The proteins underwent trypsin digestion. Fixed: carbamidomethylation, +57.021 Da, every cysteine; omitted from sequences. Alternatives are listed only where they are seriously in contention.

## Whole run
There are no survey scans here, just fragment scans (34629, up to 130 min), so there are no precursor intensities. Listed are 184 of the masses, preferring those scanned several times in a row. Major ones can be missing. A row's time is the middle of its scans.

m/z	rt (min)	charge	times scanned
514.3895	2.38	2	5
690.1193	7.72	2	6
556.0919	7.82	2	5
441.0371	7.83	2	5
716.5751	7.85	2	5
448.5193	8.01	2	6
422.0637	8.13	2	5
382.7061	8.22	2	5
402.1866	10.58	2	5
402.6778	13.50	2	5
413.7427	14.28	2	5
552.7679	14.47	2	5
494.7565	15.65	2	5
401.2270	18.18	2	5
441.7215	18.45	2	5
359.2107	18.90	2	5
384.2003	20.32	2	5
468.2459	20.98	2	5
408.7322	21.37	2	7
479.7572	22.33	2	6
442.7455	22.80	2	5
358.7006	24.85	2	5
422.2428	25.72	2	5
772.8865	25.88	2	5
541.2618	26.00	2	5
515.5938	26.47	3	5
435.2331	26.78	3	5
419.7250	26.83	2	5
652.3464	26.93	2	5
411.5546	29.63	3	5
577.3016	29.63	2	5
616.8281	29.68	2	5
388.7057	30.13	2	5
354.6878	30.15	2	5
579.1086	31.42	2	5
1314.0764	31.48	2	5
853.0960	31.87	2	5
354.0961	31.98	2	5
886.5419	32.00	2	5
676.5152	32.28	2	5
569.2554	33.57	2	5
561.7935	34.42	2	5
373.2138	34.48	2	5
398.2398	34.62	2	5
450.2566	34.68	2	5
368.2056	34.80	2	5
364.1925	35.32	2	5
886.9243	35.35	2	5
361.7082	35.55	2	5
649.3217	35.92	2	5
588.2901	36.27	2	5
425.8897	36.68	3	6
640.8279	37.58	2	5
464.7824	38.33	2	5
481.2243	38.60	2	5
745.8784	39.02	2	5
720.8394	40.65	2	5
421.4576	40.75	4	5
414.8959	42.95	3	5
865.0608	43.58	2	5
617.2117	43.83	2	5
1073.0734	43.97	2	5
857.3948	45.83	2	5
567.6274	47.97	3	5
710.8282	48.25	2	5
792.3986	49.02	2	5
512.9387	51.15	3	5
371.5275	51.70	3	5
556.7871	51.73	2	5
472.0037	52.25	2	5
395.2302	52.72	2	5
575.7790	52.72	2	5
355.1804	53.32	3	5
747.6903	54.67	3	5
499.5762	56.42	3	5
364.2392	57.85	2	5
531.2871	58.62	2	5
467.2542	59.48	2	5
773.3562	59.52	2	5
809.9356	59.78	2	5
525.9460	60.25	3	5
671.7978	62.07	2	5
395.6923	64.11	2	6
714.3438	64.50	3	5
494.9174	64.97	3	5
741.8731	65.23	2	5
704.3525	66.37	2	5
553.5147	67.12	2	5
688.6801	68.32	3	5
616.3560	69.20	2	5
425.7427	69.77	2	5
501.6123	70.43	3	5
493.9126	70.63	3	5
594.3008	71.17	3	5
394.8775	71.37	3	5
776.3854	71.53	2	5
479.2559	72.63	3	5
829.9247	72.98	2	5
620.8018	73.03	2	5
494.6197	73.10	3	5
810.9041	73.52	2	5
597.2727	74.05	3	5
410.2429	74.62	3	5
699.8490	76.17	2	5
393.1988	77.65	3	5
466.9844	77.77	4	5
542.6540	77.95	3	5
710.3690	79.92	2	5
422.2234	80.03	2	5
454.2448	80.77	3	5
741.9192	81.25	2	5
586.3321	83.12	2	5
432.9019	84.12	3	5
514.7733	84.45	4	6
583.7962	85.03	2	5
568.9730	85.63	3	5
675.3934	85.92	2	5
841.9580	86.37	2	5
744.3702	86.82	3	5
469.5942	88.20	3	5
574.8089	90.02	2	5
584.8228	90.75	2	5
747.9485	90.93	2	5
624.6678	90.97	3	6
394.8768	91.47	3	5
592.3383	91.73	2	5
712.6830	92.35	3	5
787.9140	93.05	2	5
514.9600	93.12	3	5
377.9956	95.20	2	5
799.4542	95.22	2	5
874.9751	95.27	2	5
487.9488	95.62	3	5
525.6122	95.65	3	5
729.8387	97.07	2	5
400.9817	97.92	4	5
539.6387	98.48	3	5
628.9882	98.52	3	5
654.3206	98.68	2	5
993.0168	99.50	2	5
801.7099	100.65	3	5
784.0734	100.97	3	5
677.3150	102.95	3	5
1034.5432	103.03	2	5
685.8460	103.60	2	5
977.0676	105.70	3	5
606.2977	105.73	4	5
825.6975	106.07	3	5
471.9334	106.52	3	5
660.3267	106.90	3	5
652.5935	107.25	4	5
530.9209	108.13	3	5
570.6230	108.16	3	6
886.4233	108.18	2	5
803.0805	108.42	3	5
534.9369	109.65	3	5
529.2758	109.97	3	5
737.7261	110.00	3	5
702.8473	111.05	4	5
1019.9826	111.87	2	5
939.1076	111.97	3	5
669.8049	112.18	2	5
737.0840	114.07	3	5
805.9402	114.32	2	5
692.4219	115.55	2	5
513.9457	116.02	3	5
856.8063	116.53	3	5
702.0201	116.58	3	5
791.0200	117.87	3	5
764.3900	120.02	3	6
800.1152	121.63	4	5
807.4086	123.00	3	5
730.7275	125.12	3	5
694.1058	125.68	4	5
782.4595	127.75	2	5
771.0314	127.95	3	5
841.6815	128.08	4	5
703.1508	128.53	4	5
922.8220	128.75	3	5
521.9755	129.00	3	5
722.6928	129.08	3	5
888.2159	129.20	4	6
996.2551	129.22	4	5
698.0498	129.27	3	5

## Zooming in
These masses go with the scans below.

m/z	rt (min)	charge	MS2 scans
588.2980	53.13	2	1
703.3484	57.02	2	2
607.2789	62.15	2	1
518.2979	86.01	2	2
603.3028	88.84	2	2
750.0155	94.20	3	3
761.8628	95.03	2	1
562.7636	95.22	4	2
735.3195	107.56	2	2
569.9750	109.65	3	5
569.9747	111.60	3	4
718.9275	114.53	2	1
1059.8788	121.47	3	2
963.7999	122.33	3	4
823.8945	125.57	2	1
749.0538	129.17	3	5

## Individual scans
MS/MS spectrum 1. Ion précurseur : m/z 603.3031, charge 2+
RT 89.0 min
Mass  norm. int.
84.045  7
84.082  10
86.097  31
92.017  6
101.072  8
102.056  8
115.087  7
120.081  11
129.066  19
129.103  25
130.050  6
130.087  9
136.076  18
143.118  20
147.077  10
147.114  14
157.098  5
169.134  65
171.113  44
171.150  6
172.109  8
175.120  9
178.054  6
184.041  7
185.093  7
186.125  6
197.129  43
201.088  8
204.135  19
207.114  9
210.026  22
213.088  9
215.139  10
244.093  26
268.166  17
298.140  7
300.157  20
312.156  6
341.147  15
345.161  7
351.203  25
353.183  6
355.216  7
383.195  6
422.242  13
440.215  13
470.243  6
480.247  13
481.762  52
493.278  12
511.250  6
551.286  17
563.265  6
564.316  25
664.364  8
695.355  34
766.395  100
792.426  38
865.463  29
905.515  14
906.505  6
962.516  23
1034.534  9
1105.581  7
Assignment: AGDPVAMAAAFGK (prob. 0.99)
Fragment assignments: immonium K-NH3 at 84.082; a2 at 101.072; immonium F at 120.081; b2 at 129.066; y1-H2O at 129.103; y1-NH3 at 130.087; y1 at 147.114; int(PV-CO) at 169.134; int(DP-CO) at 185.093; y2-H2O at 186.125; int(PV) at 197.129; y2 at 204.135; int(DP) at 213.088; b3 at 244.093; int(PVA) at 268.166; int(DPV) at 312.156; b4 at 341.147; int(AMAA) at 345.161; y3 at 351.203; int(DPVA) at 383.195; y4 at 422.242; b5 at 440.215; int(PVAMA) at 470.243; y10++ at 481.762; y5 at 493.278; b6 at 511.250; y6 at 564.316; y7 at 695.355; y8 at 766.395; y9 at 865.463; y10 at 962.516
Likely co-fragmented peptide: VAELGAIAGFEK, charge 2, m/z 602.83; its peaks: b2 at 171.113; b3 at 300.157; y4 at 480.247; y5 at 551.286; y6 at 664.364; y8 at 792.426; y9 at 905.515

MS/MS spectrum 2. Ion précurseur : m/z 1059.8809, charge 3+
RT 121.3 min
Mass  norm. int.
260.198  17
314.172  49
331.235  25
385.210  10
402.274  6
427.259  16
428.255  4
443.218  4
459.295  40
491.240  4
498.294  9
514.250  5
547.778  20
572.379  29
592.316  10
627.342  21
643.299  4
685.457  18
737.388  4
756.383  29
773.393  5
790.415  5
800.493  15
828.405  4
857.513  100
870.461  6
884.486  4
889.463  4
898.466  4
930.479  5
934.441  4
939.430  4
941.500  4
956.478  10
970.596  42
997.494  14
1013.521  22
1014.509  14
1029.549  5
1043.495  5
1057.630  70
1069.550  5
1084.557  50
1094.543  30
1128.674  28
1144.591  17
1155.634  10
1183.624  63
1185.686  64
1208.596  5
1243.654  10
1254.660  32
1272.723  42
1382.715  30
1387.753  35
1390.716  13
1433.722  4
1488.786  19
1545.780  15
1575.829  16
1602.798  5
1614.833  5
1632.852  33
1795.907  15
Assignment: ALEIAEEKEAVAQYGSTDSGASLGDILGAALK (prob. 0.99)
Fragment assignments: y2 at 260.198; b3 at 314.172; y3 at 331.235; y4 at 402.274; b4 at 427.259; int(KEAV) at 428.255; int(EIAE) at 443.218; y5 at 459.295; b5 at 498.294; y6 at 572.379; b11++ at 592.316; b6 at 627.342; y7 at 685.457; b7 at 756.383; b14++ at 773.393; y8 at 800.493; y9 at 857.513; b8 at 884.486; y19-H2O++ at 889.463; y19++ at 898.466; y10 at 970.596; b9 at 1013.521; y11 at 1057.630; b10 at 1084.557; y12 at 1128.674; a11 at 1155.634; b11 at 1183.624; y13 at 1185.686; b12 at 1254.660; y14 at 1272.723; b13 at 1382.715; y15 at 1387.753; y16 at 1488.786; b14 at 1545.780; y17 at 1575.829; b15 at 1602.798; y18-H2O at 1614.833; y18 at 1632.852; y19 at 1795.907

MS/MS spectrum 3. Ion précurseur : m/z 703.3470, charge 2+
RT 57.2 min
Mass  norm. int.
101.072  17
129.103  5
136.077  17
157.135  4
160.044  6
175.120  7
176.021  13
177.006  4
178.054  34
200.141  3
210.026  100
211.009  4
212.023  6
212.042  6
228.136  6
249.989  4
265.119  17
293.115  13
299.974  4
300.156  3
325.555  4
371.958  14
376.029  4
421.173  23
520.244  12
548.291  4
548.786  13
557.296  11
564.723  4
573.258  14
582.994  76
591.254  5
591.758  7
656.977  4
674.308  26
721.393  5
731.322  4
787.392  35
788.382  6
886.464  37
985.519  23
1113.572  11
Assignment: YEQVVLTHTCR (prob. 0.99)
Fragment assignments: immonium Q at 101.072; immonium Y at 136.077; y1 at 175.120; int(QV-CO) at 200.141; int(QV) at 228.136; a2 at 265.119; b2 at 293.115; b3 at 421.173; b4 at 520.244; y9-H2O++ at 548.291; y9-NH3++ at 548.786; y9++ at 557.296; y4 at 573.258; y5 at 674.308; y6 at 787.392; y7 at 886.464; y8 at 985.519; y9 at 1113.572

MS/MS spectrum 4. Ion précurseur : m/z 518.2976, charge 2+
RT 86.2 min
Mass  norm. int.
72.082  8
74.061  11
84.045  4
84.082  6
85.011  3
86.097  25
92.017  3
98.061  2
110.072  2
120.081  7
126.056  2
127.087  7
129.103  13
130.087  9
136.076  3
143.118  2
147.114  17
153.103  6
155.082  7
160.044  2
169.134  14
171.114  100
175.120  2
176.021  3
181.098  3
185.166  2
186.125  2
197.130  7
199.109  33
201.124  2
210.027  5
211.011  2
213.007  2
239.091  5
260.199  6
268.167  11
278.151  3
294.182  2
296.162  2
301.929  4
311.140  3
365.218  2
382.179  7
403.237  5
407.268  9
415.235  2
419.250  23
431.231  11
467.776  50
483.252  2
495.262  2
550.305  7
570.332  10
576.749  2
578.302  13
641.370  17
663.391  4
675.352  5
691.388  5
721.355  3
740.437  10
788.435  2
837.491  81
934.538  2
Assignment: TPPVAYFLK (prob. 0.99)
Fragment assignments: immonium V at 72.082; a1 at 74.061; immonium K-NH3 at 84.082; immonium L/I at 86.097; immonium F at 120.081; y1-H2O at 129.103; y1-NH3 at 130.087; immonium Y at 136.076; y1 at 147.114; int(PV-CO) at 169.134; a2 at 171.114; b2-H2O at 181.098; int(PV) at 197.130; b2 at 199.109; y2 at 260.199; a3 at 268.167; b3-H2O at 278.151; int(PPV) at 294.182; b3 at 296.162; int(YF) at 311.140; int(PPVA) at 365.218; int(AYF) at 382.179; y3 at 407.268; y7++ at 419.250; int(PVAY) at 431.231; y8++ at 467.776; int(AYFL) at 495.262; y4 at 570.332; int(PVAYF) at 578.302; y5 at 641.370; int(PPVAYF) at 675.352; int(PVAYFL) at 691.388; y6 at 740.437; y7 at 837.491; y8 at 934.538

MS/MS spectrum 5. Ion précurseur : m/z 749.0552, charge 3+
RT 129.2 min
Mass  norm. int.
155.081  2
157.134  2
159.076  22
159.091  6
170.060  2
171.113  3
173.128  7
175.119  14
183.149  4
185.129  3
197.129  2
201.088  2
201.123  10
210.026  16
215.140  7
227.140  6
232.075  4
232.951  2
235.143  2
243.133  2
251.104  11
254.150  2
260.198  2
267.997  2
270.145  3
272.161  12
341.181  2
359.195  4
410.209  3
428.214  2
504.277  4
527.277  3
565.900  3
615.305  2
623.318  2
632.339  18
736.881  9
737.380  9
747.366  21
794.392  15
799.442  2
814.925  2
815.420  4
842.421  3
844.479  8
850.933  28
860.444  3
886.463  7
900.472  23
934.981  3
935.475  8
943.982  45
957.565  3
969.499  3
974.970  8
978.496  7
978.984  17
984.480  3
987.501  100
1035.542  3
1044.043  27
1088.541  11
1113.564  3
Assignment: SALSSVLDRLDNNLDQSLER (prob. 0.99)
Fragment assignments: int(AL-CO) at 157.134; b2 at 159.076; int(LS-CO) at 173.128; y1 at 175.119; int(AL) at 185.129; int(LS) at 201.123; int(LE-CO) at 215.140; int(LE) at 243.133; b3-H2O at 254.150; b3 at 272.161; b4-H2O at 341.181; b4 at 359.195; b5-H2O at 428.214; y4 at 504.277; b6-H2O at 527.277; y5-NH3 at 615.305; y5 at 632.339; y12++ at 736.881; y12++ iso1 at 737.380; y6 at 747.366; y13++ at 794.392; y14++ at 850.933; y7 at 860.444; y15++ at 900.472; y16-H2O++ at 934.981; y16-NH3++ at 935.475; y16++ at 943.982; y17-H2O++ at 978.496; y17-NH3++ at 978.984; y17++ at 987.501; y18-NH3++ at 1035.542; y18++ at 1044.043; y9 at 1088.541

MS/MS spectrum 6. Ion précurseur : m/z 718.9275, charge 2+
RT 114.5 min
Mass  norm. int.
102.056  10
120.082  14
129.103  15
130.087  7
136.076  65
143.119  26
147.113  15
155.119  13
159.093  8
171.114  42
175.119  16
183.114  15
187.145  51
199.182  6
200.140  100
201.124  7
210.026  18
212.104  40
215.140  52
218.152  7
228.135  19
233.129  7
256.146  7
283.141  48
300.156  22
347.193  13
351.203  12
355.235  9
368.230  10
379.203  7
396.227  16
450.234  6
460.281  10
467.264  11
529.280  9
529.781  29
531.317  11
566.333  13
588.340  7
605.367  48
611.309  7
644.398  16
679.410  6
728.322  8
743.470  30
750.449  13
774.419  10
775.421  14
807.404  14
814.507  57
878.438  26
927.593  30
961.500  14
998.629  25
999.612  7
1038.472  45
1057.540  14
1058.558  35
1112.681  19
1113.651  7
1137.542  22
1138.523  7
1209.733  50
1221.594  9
Assignment: NLPNALAVIAIAEK (prob. 0.98)
Fragment assignments: immonium E at 102.056; y1-H2O at 129.103; y1-NH3 at 130.087; y1 at 147.113; a2 at 200.140; b2 at 228.135; int(PNA) at 283.141; y3 at 347.193; int(ALAV) at 355.235; int(LPNA) at 396.227; y4 at 460.281; int(PNALA) at 467.264; y5 at 531.317; int(PNALAV) at 566.333; y12++ at 605.367; y6 at 644.398; y7 at 743.470; y8 at 814.507; y9 at 927.593; y10 at 998.629; y11 at 1112.681; y12 at 1209.733

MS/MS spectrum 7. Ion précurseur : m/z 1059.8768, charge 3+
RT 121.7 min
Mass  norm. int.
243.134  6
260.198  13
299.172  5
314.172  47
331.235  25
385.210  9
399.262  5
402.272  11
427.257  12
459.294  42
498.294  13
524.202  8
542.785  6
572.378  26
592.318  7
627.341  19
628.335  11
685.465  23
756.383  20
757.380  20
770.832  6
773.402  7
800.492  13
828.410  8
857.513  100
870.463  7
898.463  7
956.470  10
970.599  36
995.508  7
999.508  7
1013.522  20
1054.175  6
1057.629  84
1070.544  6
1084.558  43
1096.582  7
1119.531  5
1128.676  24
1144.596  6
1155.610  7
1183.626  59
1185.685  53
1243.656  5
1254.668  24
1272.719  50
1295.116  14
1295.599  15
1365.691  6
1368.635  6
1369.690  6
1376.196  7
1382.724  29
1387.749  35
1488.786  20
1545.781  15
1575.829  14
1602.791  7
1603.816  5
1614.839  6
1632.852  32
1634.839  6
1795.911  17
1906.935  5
The same precursor as scan 2 and at about the same time. Shared peaks include that scan's y13, y14, y15, y16, y17, y18, y19 and y19++.
Assignment: ALEIAEEKEAVAQYGSTDSGASLGDILGAALK (prob. 0.99)
Fragment assignments: int(LE) at 243.134; y2 at 260.198; int(VAQ) at 299.172; b3 at 314.172; y3 at 331.235; a4 at 399.262; y4 at 402.272; b4 at 427.257; y5 at 459.294; b5 at 498.294; b10++ at 542.785; y6 at 572.378; b11++ at 592.318; b6 at 627.341; y7 at 685.465; b7 at 756.383; b14++ at 773.402; y8 at 800.492; y9 at 857.513; y19++ at 898.463; y10 at 970.599; b9-H2O at 995.508; b9 at 1013.522; y11 at 1057.629; b10 at 1084.558; y12 at 1128.676; b11 at 1183.626; y13 at 1185.685; b12 at 1254.668; y14 at 1272.719; b26-NH3++ at 1295.116; b13-NH3 at 1365.691; y28++ at 1376.196; b13 at 1382.724; y15 at 1387.749; y16 at 1488.786; b14 at 1545.781; y17 at 1575.829; y18-H2O at 1614.839; y18 at 1632.852; y19 at 1795.911; y20-NH3 at 1906.935

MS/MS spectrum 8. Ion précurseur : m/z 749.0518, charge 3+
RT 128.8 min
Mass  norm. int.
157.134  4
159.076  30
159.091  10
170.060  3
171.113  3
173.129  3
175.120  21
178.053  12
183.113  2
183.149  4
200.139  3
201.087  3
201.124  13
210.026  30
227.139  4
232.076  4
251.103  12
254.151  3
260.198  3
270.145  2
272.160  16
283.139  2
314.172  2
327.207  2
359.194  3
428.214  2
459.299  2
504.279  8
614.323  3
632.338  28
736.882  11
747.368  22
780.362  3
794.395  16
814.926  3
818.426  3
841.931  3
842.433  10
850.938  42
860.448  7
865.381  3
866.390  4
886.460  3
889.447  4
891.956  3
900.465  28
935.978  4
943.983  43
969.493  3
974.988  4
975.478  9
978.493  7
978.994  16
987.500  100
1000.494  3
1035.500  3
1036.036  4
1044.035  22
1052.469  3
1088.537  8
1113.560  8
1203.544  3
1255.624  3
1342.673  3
The same precursor as scan 5 and at about the same time. Recurring here: that scan's y9, y12++, y13++, y14++, y15++, y16++, y17++ and y18++.
Assignment: SALSSVLDRLDNNLDQSLER (prob. 0.99)
Fragment assignments: b2 at 159.076; int(LS-CO) at 173.129; y1 at 175.120; int(LS-H2O) at 183.113; int(LS) at 201.124; b3-H2O at 254.151; b3 at 272.160; b4 at 359.194; b5-H2O at 428.214; y4 at 504.279; y5-H2O at 614.323; y5 at 632.338; y12++ at 736.882; y6 at 747.368; y13++ at 794.395; y14-H2O++ at 841.931; y7-H2O at 842.433; y14++ at 850.938; y7 at 860.448; y15-NH3++ at 891.956; y15++ at 900.465; y16++ at 943.983; y17-H2O++ at 978.493; y17-NH3++ at 978.994; y17++ at 987.500; b19++ at 1036.036; y18++ at 1044.035; y9 at 1088.537; y10 at 1203.544

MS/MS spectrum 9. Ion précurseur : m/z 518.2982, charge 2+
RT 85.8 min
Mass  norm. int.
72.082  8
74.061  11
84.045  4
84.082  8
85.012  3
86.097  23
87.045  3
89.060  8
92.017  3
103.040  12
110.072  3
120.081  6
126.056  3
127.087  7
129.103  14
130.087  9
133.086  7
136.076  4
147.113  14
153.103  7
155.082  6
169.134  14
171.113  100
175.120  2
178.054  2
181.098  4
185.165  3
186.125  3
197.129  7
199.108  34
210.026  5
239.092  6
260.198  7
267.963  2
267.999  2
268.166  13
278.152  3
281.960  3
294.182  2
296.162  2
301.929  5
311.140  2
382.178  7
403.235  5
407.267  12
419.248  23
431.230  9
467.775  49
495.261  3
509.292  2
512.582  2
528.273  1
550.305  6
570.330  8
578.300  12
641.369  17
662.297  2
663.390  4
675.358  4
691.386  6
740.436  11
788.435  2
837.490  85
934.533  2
The same precursor as scan 4 and at about the same time. Shared peaks include that scan's y2, y3, y4, y5, y6, y7, y7++ and y8++.
Assignment: TPPVAYFLK (prob. 0.99)
Fragment assignments: immonium V at 72.082; a1 at 74.061; immonium K-NH3 at 84.082; immonium L/I at 86.097; immonium F at 120.081; y1-H2O at 129.103; y1-NH3 at 130.087; immonium Y at 136.076; y1 at 147.113; int(PV-CO) at 169.134; a2 at 171.113; b2-H2O at 181.098; int(PV) at 197.129; b2 at 199.108; y2 at 260.198; a3 at 268.166; b3-H2O at 278.152; int(PPV) at 294.182; b3 at 296.162; int(YF) at 311.140; int(AYF) at 382.178; y3 at 407.267; y7++ at 419.248; int(PVAY) at 431.230; y8++ at 467.775; int(AYFL) at 495.261; parent-H2O++ at 509.292; y4 at 570.330; int(PVAYF) at 578.300; y5 at 641.369; int(PPVAYF) at 675.358; int(PVAYFL) at 691.386; y6 at 740.436; y7 at 837.490

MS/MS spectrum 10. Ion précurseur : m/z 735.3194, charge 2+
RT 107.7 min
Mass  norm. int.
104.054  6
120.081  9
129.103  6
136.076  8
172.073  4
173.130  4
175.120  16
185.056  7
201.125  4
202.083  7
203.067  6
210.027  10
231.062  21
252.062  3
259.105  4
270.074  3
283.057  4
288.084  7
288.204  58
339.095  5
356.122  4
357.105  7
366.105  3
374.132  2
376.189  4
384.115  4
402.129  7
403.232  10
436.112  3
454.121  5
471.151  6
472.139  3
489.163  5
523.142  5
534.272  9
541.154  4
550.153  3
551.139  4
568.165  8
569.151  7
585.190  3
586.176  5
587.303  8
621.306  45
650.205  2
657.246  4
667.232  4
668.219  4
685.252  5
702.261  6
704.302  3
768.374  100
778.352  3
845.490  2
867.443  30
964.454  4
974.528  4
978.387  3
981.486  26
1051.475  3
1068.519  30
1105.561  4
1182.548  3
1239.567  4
Assignment: DDGNSNVFSMDLR (prob. 0.99)
Fragment assignments: immonium M at 104.054; immonium F at 120.081; int(GN) at 172.073; y1 at 175.120; int(NS) at 202.083; a2 at 203.067; b2 at 231.062; int(GNS) at 259.105; b3-H2O at 270.074; b3 at 288.084; y2 at 288.204; a4 at 374.132; b4-H2O at 384.115; b4 at 402.129; y3 at 403.232; b5-H2O at 471.151; b5 at 489.163; y4 at 534.272; b6-H2O at 585.190; b6-NH3 at 586.176; y5 at 621.306; y6 at 768.374; y7 at 867.443; y8-NH3 at 964.454; y8 at 981.486; y9 at 1068.519

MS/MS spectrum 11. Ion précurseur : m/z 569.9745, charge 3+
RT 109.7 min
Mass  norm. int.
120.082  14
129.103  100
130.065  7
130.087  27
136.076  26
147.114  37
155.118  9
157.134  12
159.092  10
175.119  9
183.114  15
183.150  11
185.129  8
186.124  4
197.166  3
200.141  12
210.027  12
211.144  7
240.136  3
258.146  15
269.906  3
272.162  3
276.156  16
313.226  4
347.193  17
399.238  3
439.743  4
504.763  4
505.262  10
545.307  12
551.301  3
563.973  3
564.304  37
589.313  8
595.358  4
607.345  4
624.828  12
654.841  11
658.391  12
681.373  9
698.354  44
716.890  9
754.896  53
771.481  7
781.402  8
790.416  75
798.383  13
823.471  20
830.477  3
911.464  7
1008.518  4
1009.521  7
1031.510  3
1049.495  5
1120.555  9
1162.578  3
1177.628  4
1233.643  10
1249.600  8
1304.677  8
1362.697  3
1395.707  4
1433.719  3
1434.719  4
Assignment: KAISMAIDRDFIAEK (prob. 0.99)
Fragment assignments: immonium F at 120.082; y1-H2O at 129.103; y1-NH3 at 130.087; y1 at 147.114; int(AI-CO) at 157.134; b2-NH3 at 183.114; int(AI) at 185.129; b2 at 200.141; y2-H2O at 258.146; int(AIS) at 272.162; y2 at 276.156; b3 at 313.226; y3 at 347.193; y7++ at 439.743; parent-H2O+++ at 563.973; parent-NH3+++ at 564.304; y10++ at 589.313; y5 at 607.345; b11++ at 624.828; y11++ at 654.841; b12++ at 681.373; y12++ at 698.354; b13++ at 716.890; y13++ at 754.896; b14++ at 781.402; y14++ at 790.416; y10 at 1177.628; y12 at 1395.707

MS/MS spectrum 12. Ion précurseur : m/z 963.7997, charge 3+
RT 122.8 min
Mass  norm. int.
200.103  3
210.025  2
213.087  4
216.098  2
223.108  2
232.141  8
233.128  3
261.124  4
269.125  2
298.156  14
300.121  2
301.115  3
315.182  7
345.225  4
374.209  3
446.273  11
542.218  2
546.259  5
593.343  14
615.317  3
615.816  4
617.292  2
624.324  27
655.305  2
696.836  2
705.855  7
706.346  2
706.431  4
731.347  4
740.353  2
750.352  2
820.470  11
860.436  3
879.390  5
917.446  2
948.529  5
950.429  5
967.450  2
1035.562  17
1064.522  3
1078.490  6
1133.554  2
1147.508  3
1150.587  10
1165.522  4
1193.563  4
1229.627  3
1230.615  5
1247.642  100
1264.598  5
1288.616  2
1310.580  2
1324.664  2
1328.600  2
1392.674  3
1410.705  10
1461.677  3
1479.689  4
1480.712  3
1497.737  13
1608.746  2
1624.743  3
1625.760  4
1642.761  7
Assignment: WKPYLGDGFEAQSYPDSQNLFTLGR (prob. 0.99)
Fragment assignments: int(AQ) at 200.103; int(PD) at 213.087; int(QS) at 216.098; y2 at 232.141; int(PY-CO) at 233.128; int(PY) at 261.124; b2-NH3 at 298.156; int(PDS) at 300.121; b2 at 315.182; y3 at 345.225; int(PYL) at 374.209; y4 at 446.273; int(PDSQN) at 542.218; int(PYLGD) at 546.259; y5 at 593.343; y11-H2O++ at 615.317; y11-NH3++ at 615.816; y11++ at 624.324; int(PDSQNL) at 655.305; b12++ at 696.836; y12++ at 705.855; y6 at 706.431; b13-H2O++ at 731.347; b13++ at 740.353; y7 at 820.470; b7 at 860.436; b8 at 917.446; y8 at 948.529; y9 at 1035.562; b9 at 1064.522; y10-NH3 at 1133.554; y10 at 1150.587; b10 at 1193.563; y11-H2O at 1229.627; y11-NH3 at 1230.615; y11 at 1247.642; b11 at 1264.598; b12 at 1392.674; y12 at 1410.705; b13-H2O at 1461.677; b13 at 1479.689; y13-NH3 at 1480.712; y13 at 1497.737; b14-H2O at 1624.743; b14-H2O iso1 at 1625.760; b14 at 1642.761

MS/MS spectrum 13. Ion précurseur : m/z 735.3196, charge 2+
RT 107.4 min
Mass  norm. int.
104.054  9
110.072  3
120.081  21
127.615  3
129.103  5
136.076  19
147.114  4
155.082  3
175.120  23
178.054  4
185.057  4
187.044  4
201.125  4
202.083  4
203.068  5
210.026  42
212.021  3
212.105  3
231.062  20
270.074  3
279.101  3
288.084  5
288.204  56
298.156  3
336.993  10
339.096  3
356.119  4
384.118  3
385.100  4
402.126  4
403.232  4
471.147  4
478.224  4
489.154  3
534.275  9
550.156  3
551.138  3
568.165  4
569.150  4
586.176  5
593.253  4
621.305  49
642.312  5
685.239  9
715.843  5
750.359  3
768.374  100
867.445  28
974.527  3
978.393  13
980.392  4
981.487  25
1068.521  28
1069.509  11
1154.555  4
The same precursor as scan 10 and at about the same time. The peaks in common include scan 10's y2, y3, y4, y5, y6, y7, y8 and y9.
Assignment: DDGNSNVFSMDLR (prob. 0.99)
Fragment assignments: immonium M at 104.054; immonium F at 120.081; y1 at 175.120; int(NS) at 202.083; a2 at 203.068; b2 at 231.062; b3-H2O at 270.074; b3 at 288.084; y2 at 288.204; b4-H2O at 384.118; b4-NH3 at 385.100; b4 at 402.126; y3 at 403.232; b5-H2O at 471.147; b5 at 489.154; y4 at 534.275; b6-NH3 at 586.176; y5 at 621.305; b7-NH3 at 685.239; y6-H2O at 750.359; y6 at 768.374; y7 at 867.445; y8 at 981.487; y9 at 1068.521

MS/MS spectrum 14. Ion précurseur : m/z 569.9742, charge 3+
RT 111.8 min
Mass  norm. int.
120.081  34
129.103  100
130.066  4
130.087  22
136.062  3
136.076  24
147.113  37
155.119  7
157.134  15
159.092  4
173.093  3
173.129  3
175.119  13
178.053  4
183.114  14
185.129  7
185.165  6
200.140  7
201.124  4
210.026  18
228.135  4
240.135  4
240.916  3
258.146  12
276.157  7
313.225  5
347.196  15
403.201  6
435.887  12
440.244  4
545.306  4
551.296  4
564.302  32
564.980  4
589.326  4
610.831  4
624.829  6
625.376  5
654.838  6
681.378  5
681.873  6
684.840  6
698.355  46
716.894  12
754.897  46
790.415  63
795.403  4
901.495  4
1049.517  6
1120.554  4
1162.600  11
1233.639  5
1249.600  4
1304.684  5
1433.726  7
Same precursor as scan 11, but 2 min later. Shared peaks include that scan's y1, y2, y3, y10++, y11++, y12++, y13++ and y14++.
Assignment: KAISMAIDRDFIAEK (prob. 0.99)
Fragment assignments: immonium F at 120.081; y1-H2O at 129.103; y2-NH3++ at 130.066; y1-NH3 at 130.087; y1 at 147.113; int(AI-CO) at 157.134; int(IS-CO) at 173.129; b2-NH3 at 183.114; int(AI) at 185.129; b2 at 200.140; int(IS) at 201.124; y2-H2O at 258.146; y2 at 276.157; b3 at 313.225; y3 at 347.196; int(AISM) at 403.201; b10++ at 551.296; parent-NH3+++ at 564.302; y10++ at 589.326; b11++ at 624.829; y11++ at 654.838; b12++ at 681.378; b12++ iso1 at 681.873; y12++ at 698.355; b13++ at 716.894; y13++ at 754.897; y14++ at 790.415

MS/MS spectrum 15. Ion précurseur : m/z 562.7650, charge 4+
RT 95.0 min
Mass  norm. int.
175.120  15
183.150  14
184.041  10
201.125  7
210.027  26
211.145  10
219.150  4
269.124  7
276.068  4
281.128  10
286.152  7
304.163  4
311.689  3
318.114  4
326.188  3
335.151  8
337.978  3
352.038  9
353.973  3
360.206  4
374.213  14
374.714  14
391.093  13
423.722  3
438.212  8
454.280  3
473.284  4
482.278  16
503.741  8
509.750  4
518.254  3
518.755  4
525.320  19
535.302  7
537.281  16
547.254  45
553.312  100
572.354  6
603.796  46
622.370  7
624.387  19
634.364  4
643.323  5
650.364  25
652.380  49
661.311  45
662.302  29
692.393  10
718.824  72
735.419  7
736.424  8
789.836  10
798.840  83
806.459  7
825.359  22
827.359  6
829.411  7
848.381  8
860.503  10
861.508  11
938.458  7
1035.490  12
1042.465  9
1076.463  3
Assignment: ERPVAVCDDISCWSQNRR (prob. 0.99)
Fragment assignments: y1 at 175.120; int(IS) at 201.125; b2-NH3 at 269.124; int(CD) at 276.068; b2 at 286.152; int(CDD) at 391.093; y6++ at 423.722; a4 at 454.280; b4 at 482.278; y7++ at 503.741; a5 at 525.320; b5-H2O at 535.302; y8++ at 547.254; b5 at 553.312; y9++ at 603.796; a6 at 624.387; b6-H2O at 634.364; b6 at 652.380; y10++ at 661.311; y11++ at 718.824; y12-H2O++ at 789.836; y12++ at 798.840; y6-NH3 at 829.411; y13++ at 848.381; b9 at 1042.465
Likely co-fragmented peptide: KGDHVIPLYTPECR, charge 3, m/z 562.29; its peaks: y2 at 335.151; b4 at 438.212; b5 at 537.281; b6 at 650.364; y6 at 825.359; b8 at 860.503

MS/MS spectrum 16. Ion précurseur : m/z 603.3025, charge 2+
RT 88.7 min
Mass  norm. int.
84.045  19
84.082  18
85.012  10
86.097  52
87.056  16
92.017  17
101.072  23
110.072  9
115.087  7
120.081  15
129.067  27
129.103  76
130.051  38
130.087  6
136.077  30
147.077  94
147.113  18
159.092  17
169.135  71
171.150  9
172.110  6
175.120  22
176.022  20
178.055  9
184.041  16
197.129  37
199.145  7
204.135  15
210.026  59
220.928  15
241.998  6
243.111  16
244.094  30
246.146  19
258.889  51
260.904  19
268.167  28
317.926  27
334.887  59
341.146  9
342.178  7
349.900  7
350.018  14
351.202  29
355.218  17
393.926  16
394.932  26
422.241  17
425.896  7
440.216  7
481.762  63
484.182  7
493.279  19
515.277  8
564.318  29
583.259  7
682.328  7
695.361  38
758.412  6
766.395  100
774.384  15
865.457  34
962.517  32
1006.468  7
Same precursor as scan 1 and at about the same time. Shared peaks include that scan's y4, y5, y6, y7, y8, y9, y10 and y10++.
Assignment: AGDPVAMAAAFGK (prob. 0.99)
Fragment assignments: immonium K-NH3 at 84.082; a2 at 101.072; immonium F at 120.081; b2 at 129.067; y1-H2O at 129.103; y1-NH3 at 130.087; y1 at 147.113; y2 at 204.135; b3 at 244.094; int(PVA) at 268.167; b4 at 341.146; y3 at 351.202; y4 at 422.241; b5 at 440.216; y10++ at 481.762; y5 at 493.279; y6 at 564.318; y7 at 695.361; y8 at 766.395; y9 at 865.457; y10 at 962.517

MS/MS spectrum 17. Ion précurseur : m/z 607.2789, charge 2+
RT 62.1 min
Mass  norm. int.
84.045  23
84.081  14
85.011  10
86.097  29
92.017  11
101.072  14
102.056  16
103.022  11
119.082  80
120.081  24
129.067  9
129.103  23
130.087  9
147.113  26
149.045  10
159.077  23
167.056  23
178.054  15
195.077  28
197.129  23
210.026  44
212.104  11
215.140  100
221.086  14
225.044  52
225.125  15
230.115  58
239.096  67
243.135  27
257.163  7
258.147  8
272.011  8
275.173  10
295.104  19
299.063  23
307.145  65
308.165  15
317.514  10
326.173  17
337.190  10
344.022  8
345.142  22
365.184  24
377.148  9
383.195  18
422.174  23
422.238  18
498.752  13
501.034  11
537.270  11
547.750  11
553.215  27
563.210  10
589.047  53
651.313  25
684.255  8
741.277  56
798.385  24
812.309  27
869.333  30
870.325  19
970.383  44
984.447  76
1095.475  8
Assignment: TQDAFNDFQK (prob. 0.99)
Fragment assignments: immonium Q-NH3 at 84.045; immonium K-NH3 at 84.081; immonium Q at 101.072; immonium F at 120.081; y1-H2O at 129.103; y1-NH3 at 130.087; y1 at 147.113; b2-H2O at 212.104; b2 at 230.115; y2-H2O at 257.163; y2-NH3 at 258.147; y2 at 275.173; b3 at 345.142; int(FND) at 377.148; y3 at 422.238; y4 at 537.270; y9-H2O++ at 547.750; y5 at 651.313; y6 at 798.385; y8 at 984.447; y9-NH3 at 1095.475
Likely co-fragmented peptide: ELTGAGMMDCK, charge 2, m/z 606.76; its peaks: b2 at 243.135; y2 at 307.145; y3 at 422.174; y4 at 553.215; y5 at 684.255; y6 at 741.277; y7 at 812.309; y8 at 869.333; y9 at 970.383

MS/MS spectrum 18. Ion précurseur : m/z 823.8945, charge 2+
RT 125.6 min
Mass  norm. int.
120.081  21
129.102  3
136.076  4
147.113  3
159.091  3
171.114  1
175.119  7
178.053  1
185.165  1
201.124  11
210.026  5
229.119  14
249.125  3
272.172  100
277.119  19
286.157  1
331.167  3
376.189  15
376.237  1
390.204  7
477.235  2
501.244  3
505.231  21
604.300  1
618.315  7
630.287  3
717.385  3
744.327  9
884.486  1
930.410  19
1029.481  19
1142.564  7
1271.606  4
Assignment: DLFEIVWNEGGDPR (prob. 0.99)
Fragment assignments: immonium F at 120.081; immonium W at 159.091; y1 at 175.119; a2 at 201.124; b2 at 229.119; int(FE-CO) at 249.125; y2 at 272.172; int(FE) at 277.119; int(VW) at 286.157; b3 at 376.189; int(LFE) at 390.204; a4 at 477.235; y5 at 501.244; b4 at 505.231; b5 at 618.315; y6 at 630.287; b6 at 717.385; y7 at 744.327; y8 at 930.410; y9 at 1029.481; y10 at 1142.564; y11 at 1271.606

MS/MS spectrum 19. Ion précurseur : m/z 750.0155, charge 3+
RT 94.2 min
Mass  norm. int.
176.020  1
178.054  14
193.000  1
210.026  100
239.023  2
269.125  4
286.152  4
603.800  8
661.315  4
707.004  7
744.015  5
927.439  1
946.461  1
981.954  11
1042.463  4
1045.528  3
Same neutral mass as scan 15, at another charge. Recurring here: that scan's b2, b9, y9++ and y10++.
Assignment: ERPVAVCDDISCWSQNRR (prob. 0.60)
Fragment assignments: b2-NH3 at 269.125; b2 at 286.152; y9++ at 603.800; y10++ at 661.315; y17+++ at 707.004; parent-H2O+++ at 744.015; b8 at 927.439; y16++ at 981.954; b9 at 1042.463

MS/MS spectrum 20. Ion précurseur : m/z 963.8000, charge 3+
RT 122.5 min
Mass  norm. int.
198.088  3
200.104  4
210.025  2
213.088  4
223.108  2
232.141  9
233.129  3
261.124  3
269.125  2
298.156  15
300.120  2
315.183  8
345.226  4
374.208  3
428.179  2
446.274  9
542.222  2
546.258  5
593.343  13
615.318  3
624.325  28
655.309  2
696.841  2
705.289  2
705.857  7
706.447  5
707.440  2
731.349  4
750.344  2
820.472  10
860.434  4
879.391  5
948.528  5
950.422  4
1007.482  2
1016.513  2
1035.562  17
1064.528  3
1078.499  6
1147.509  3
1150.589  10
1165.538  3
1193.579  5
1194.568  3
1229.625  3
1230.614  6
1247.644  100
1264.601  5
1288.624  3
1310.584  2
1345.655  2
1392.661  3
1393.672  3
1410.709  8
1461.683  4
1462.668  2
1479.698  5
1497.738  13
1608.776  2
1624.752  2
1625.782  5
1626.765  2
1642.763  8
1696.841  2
The same precursor as scan 12 and at about the same time. Recurring here: scan 12's y8, y9, y10, y11, y11++, y12, y12++ and y13.
Assignment: WKPYLGDGFEAQSYPDSQNLFTLGR (prob. 0.99)
Fragment assignments: int(AQ) at 200.104; int(PD) at 213.088; y2 at 232.141; int(PY-CO) at 233.129; int(PY) at 261.124; b2-NH3 at 298.156; int(PDS) at 300.120; b2 at 315.183; y3 at 345.226; int(PYL) at 374.208; int(PDSQ) at 428.179; y4 at 446.274; int(PDSQN) at 542.222; int(PYLGD) at 546.258; y5 at 593.343; y11-H2O++ at 615.318; y11++ at 624.325; int(PDSQNL) at 655.309; b12++ at 696.841; y12++ at 705.857; b13-H2O++ at 731.349; y7 at 820.472; b7 at 860.434; y8 at 948.528; y9 at 1035.562; b9 at 1064.528; y10 at 1150.589; b10 at 1193.579; y11-H2O at 1229.625; y11-NH3 at 1230.614; y11 at 1247.644; b11 at 1264.601; b12 at 1392.661; y12-NH3 at 1393.672; y12 at 1410.709; b13-H2O at 1461.683; b13-NH3 at 1462.668; b13 at 1479.698; y13 at 1497.738; y14-NH3 at 1608.776; b14-H2O at 1624.752; b14 at 1642.763; y15 at 1696.841

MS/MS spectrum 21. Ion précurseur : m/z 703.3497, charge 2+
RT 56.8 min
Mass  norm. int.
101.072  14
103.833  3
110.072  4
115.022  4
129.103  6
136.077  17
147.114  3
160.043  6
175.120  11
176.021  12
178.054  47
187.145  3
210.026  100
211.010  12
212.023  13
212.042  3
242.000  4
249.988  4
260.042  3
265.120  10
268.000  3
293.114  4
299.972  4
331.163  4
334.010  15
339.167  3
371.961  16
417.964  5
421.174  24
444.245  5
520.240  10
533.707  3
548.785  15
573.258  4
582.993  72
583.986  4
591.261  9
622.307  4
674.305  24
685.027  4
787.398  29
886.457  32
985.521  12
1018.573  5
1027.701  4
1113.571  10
The same precursor as scan 3 and at about the same time. Recurring here: that scan's b4, y1, y4, y5, y6, y7, y8 and y9.
Assignment: YEQVVLTHTCR (prob. 0.99)
Fragment assignments: immonium Q at 101.072; immonium H at 110.072; immonium Y at 136.077; y1 at 175.120; a2 at 265.120; b2 at 293.114; b3 at 421.174; b4 at 520.240; y9-NH3++ at 548.785; y4 at 573.258; y5 at 674.305; y6 at 787.398; y7 at 886.457; y8 at 985.521; y9 at 1113.571

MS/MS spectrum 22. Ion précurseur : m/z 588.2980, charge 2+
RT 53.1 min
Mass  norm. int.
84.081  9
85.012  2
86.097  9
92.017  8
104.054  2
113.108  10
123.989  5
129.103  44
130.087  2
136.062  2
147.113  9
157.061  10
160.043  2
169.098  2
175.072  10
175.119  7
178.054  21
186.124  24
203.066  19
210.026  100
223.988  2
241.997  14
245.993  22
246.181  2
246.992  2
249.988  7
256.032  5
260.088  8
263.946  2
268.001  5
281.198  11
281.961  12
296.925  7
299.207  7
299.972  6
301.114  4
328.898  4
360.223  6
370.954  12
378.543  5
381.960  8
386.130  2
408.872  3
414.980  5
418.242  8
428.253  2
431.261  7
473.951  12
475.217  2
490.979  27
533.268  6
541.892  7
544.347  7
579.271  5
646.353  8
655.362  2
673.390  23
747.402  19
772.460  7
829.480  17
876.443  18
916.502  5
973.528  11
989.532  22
Assignment: SDGSGVELANVK (prob. 0.99)
Fragment assignments: immonium K-NH3 at 84.081; immonium L/I at 86.097; y1-H2O at 129.103; y1-NH3 at 130.087; y1 at 147.113; a2 at 175.072; b2 at 203.066; y2 at 246.181; b3 at 260.088; y3 at 360.223; b5-H2O at 386.130; y4 at 431.261; y5 at 544.347; y6 at 673.390; y7 at 772.460; y8 at 829.480; y10 at 973.528

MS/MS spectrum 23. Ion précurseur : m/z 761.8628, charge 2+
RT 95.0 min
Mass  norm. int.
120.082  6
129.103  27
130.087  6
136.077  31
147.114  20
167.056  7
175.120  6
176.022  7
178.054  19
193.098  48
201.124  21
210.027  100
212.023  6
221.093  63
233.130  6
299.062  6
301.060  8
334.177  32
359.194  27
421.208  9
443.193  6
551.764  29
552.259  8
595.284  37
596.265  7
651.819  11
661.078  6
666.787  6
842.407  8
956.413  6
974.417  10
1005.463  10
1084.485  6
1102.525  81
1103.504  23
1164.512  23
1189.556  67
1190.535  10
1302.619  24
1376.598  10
Assignment: unknown

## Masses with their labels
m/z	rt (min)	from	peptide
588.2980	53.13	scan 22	SDGSGVELANVK
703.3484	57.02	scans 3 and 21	YEQVVLTHTCR
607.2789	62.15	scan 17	TQDAFNDFQK
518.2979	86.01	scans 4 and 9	TPPVAYFLK
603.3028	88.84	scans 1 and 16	AGDPVAMAAAFGK
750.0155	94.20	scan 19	ERPVAVCDDISCWSQNRR (uncertain)
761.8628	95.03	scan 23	unknown
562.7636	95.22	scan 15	ERPVAVCDDISCWSQNRR
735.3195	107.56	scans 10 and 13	DDGNSNVFSMDLR
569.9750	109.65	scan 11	KAISMAIDRDFIAEK
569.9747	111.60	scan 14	KAISMAIDRDFIAEK
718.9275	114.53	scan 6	NLPNALAVIAIAEK
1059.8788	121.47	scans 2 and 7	ALEIAEEKEAVAQYGSTDSGASLGDILGAALK
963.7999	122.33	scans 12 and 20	WKPYLGDGFEAQSYPDSQNLFTLGR
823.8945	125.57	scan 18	DLFEIVWNEGGDPR
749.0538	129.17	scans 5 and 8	SALSSVLDRLDNNLDQSLER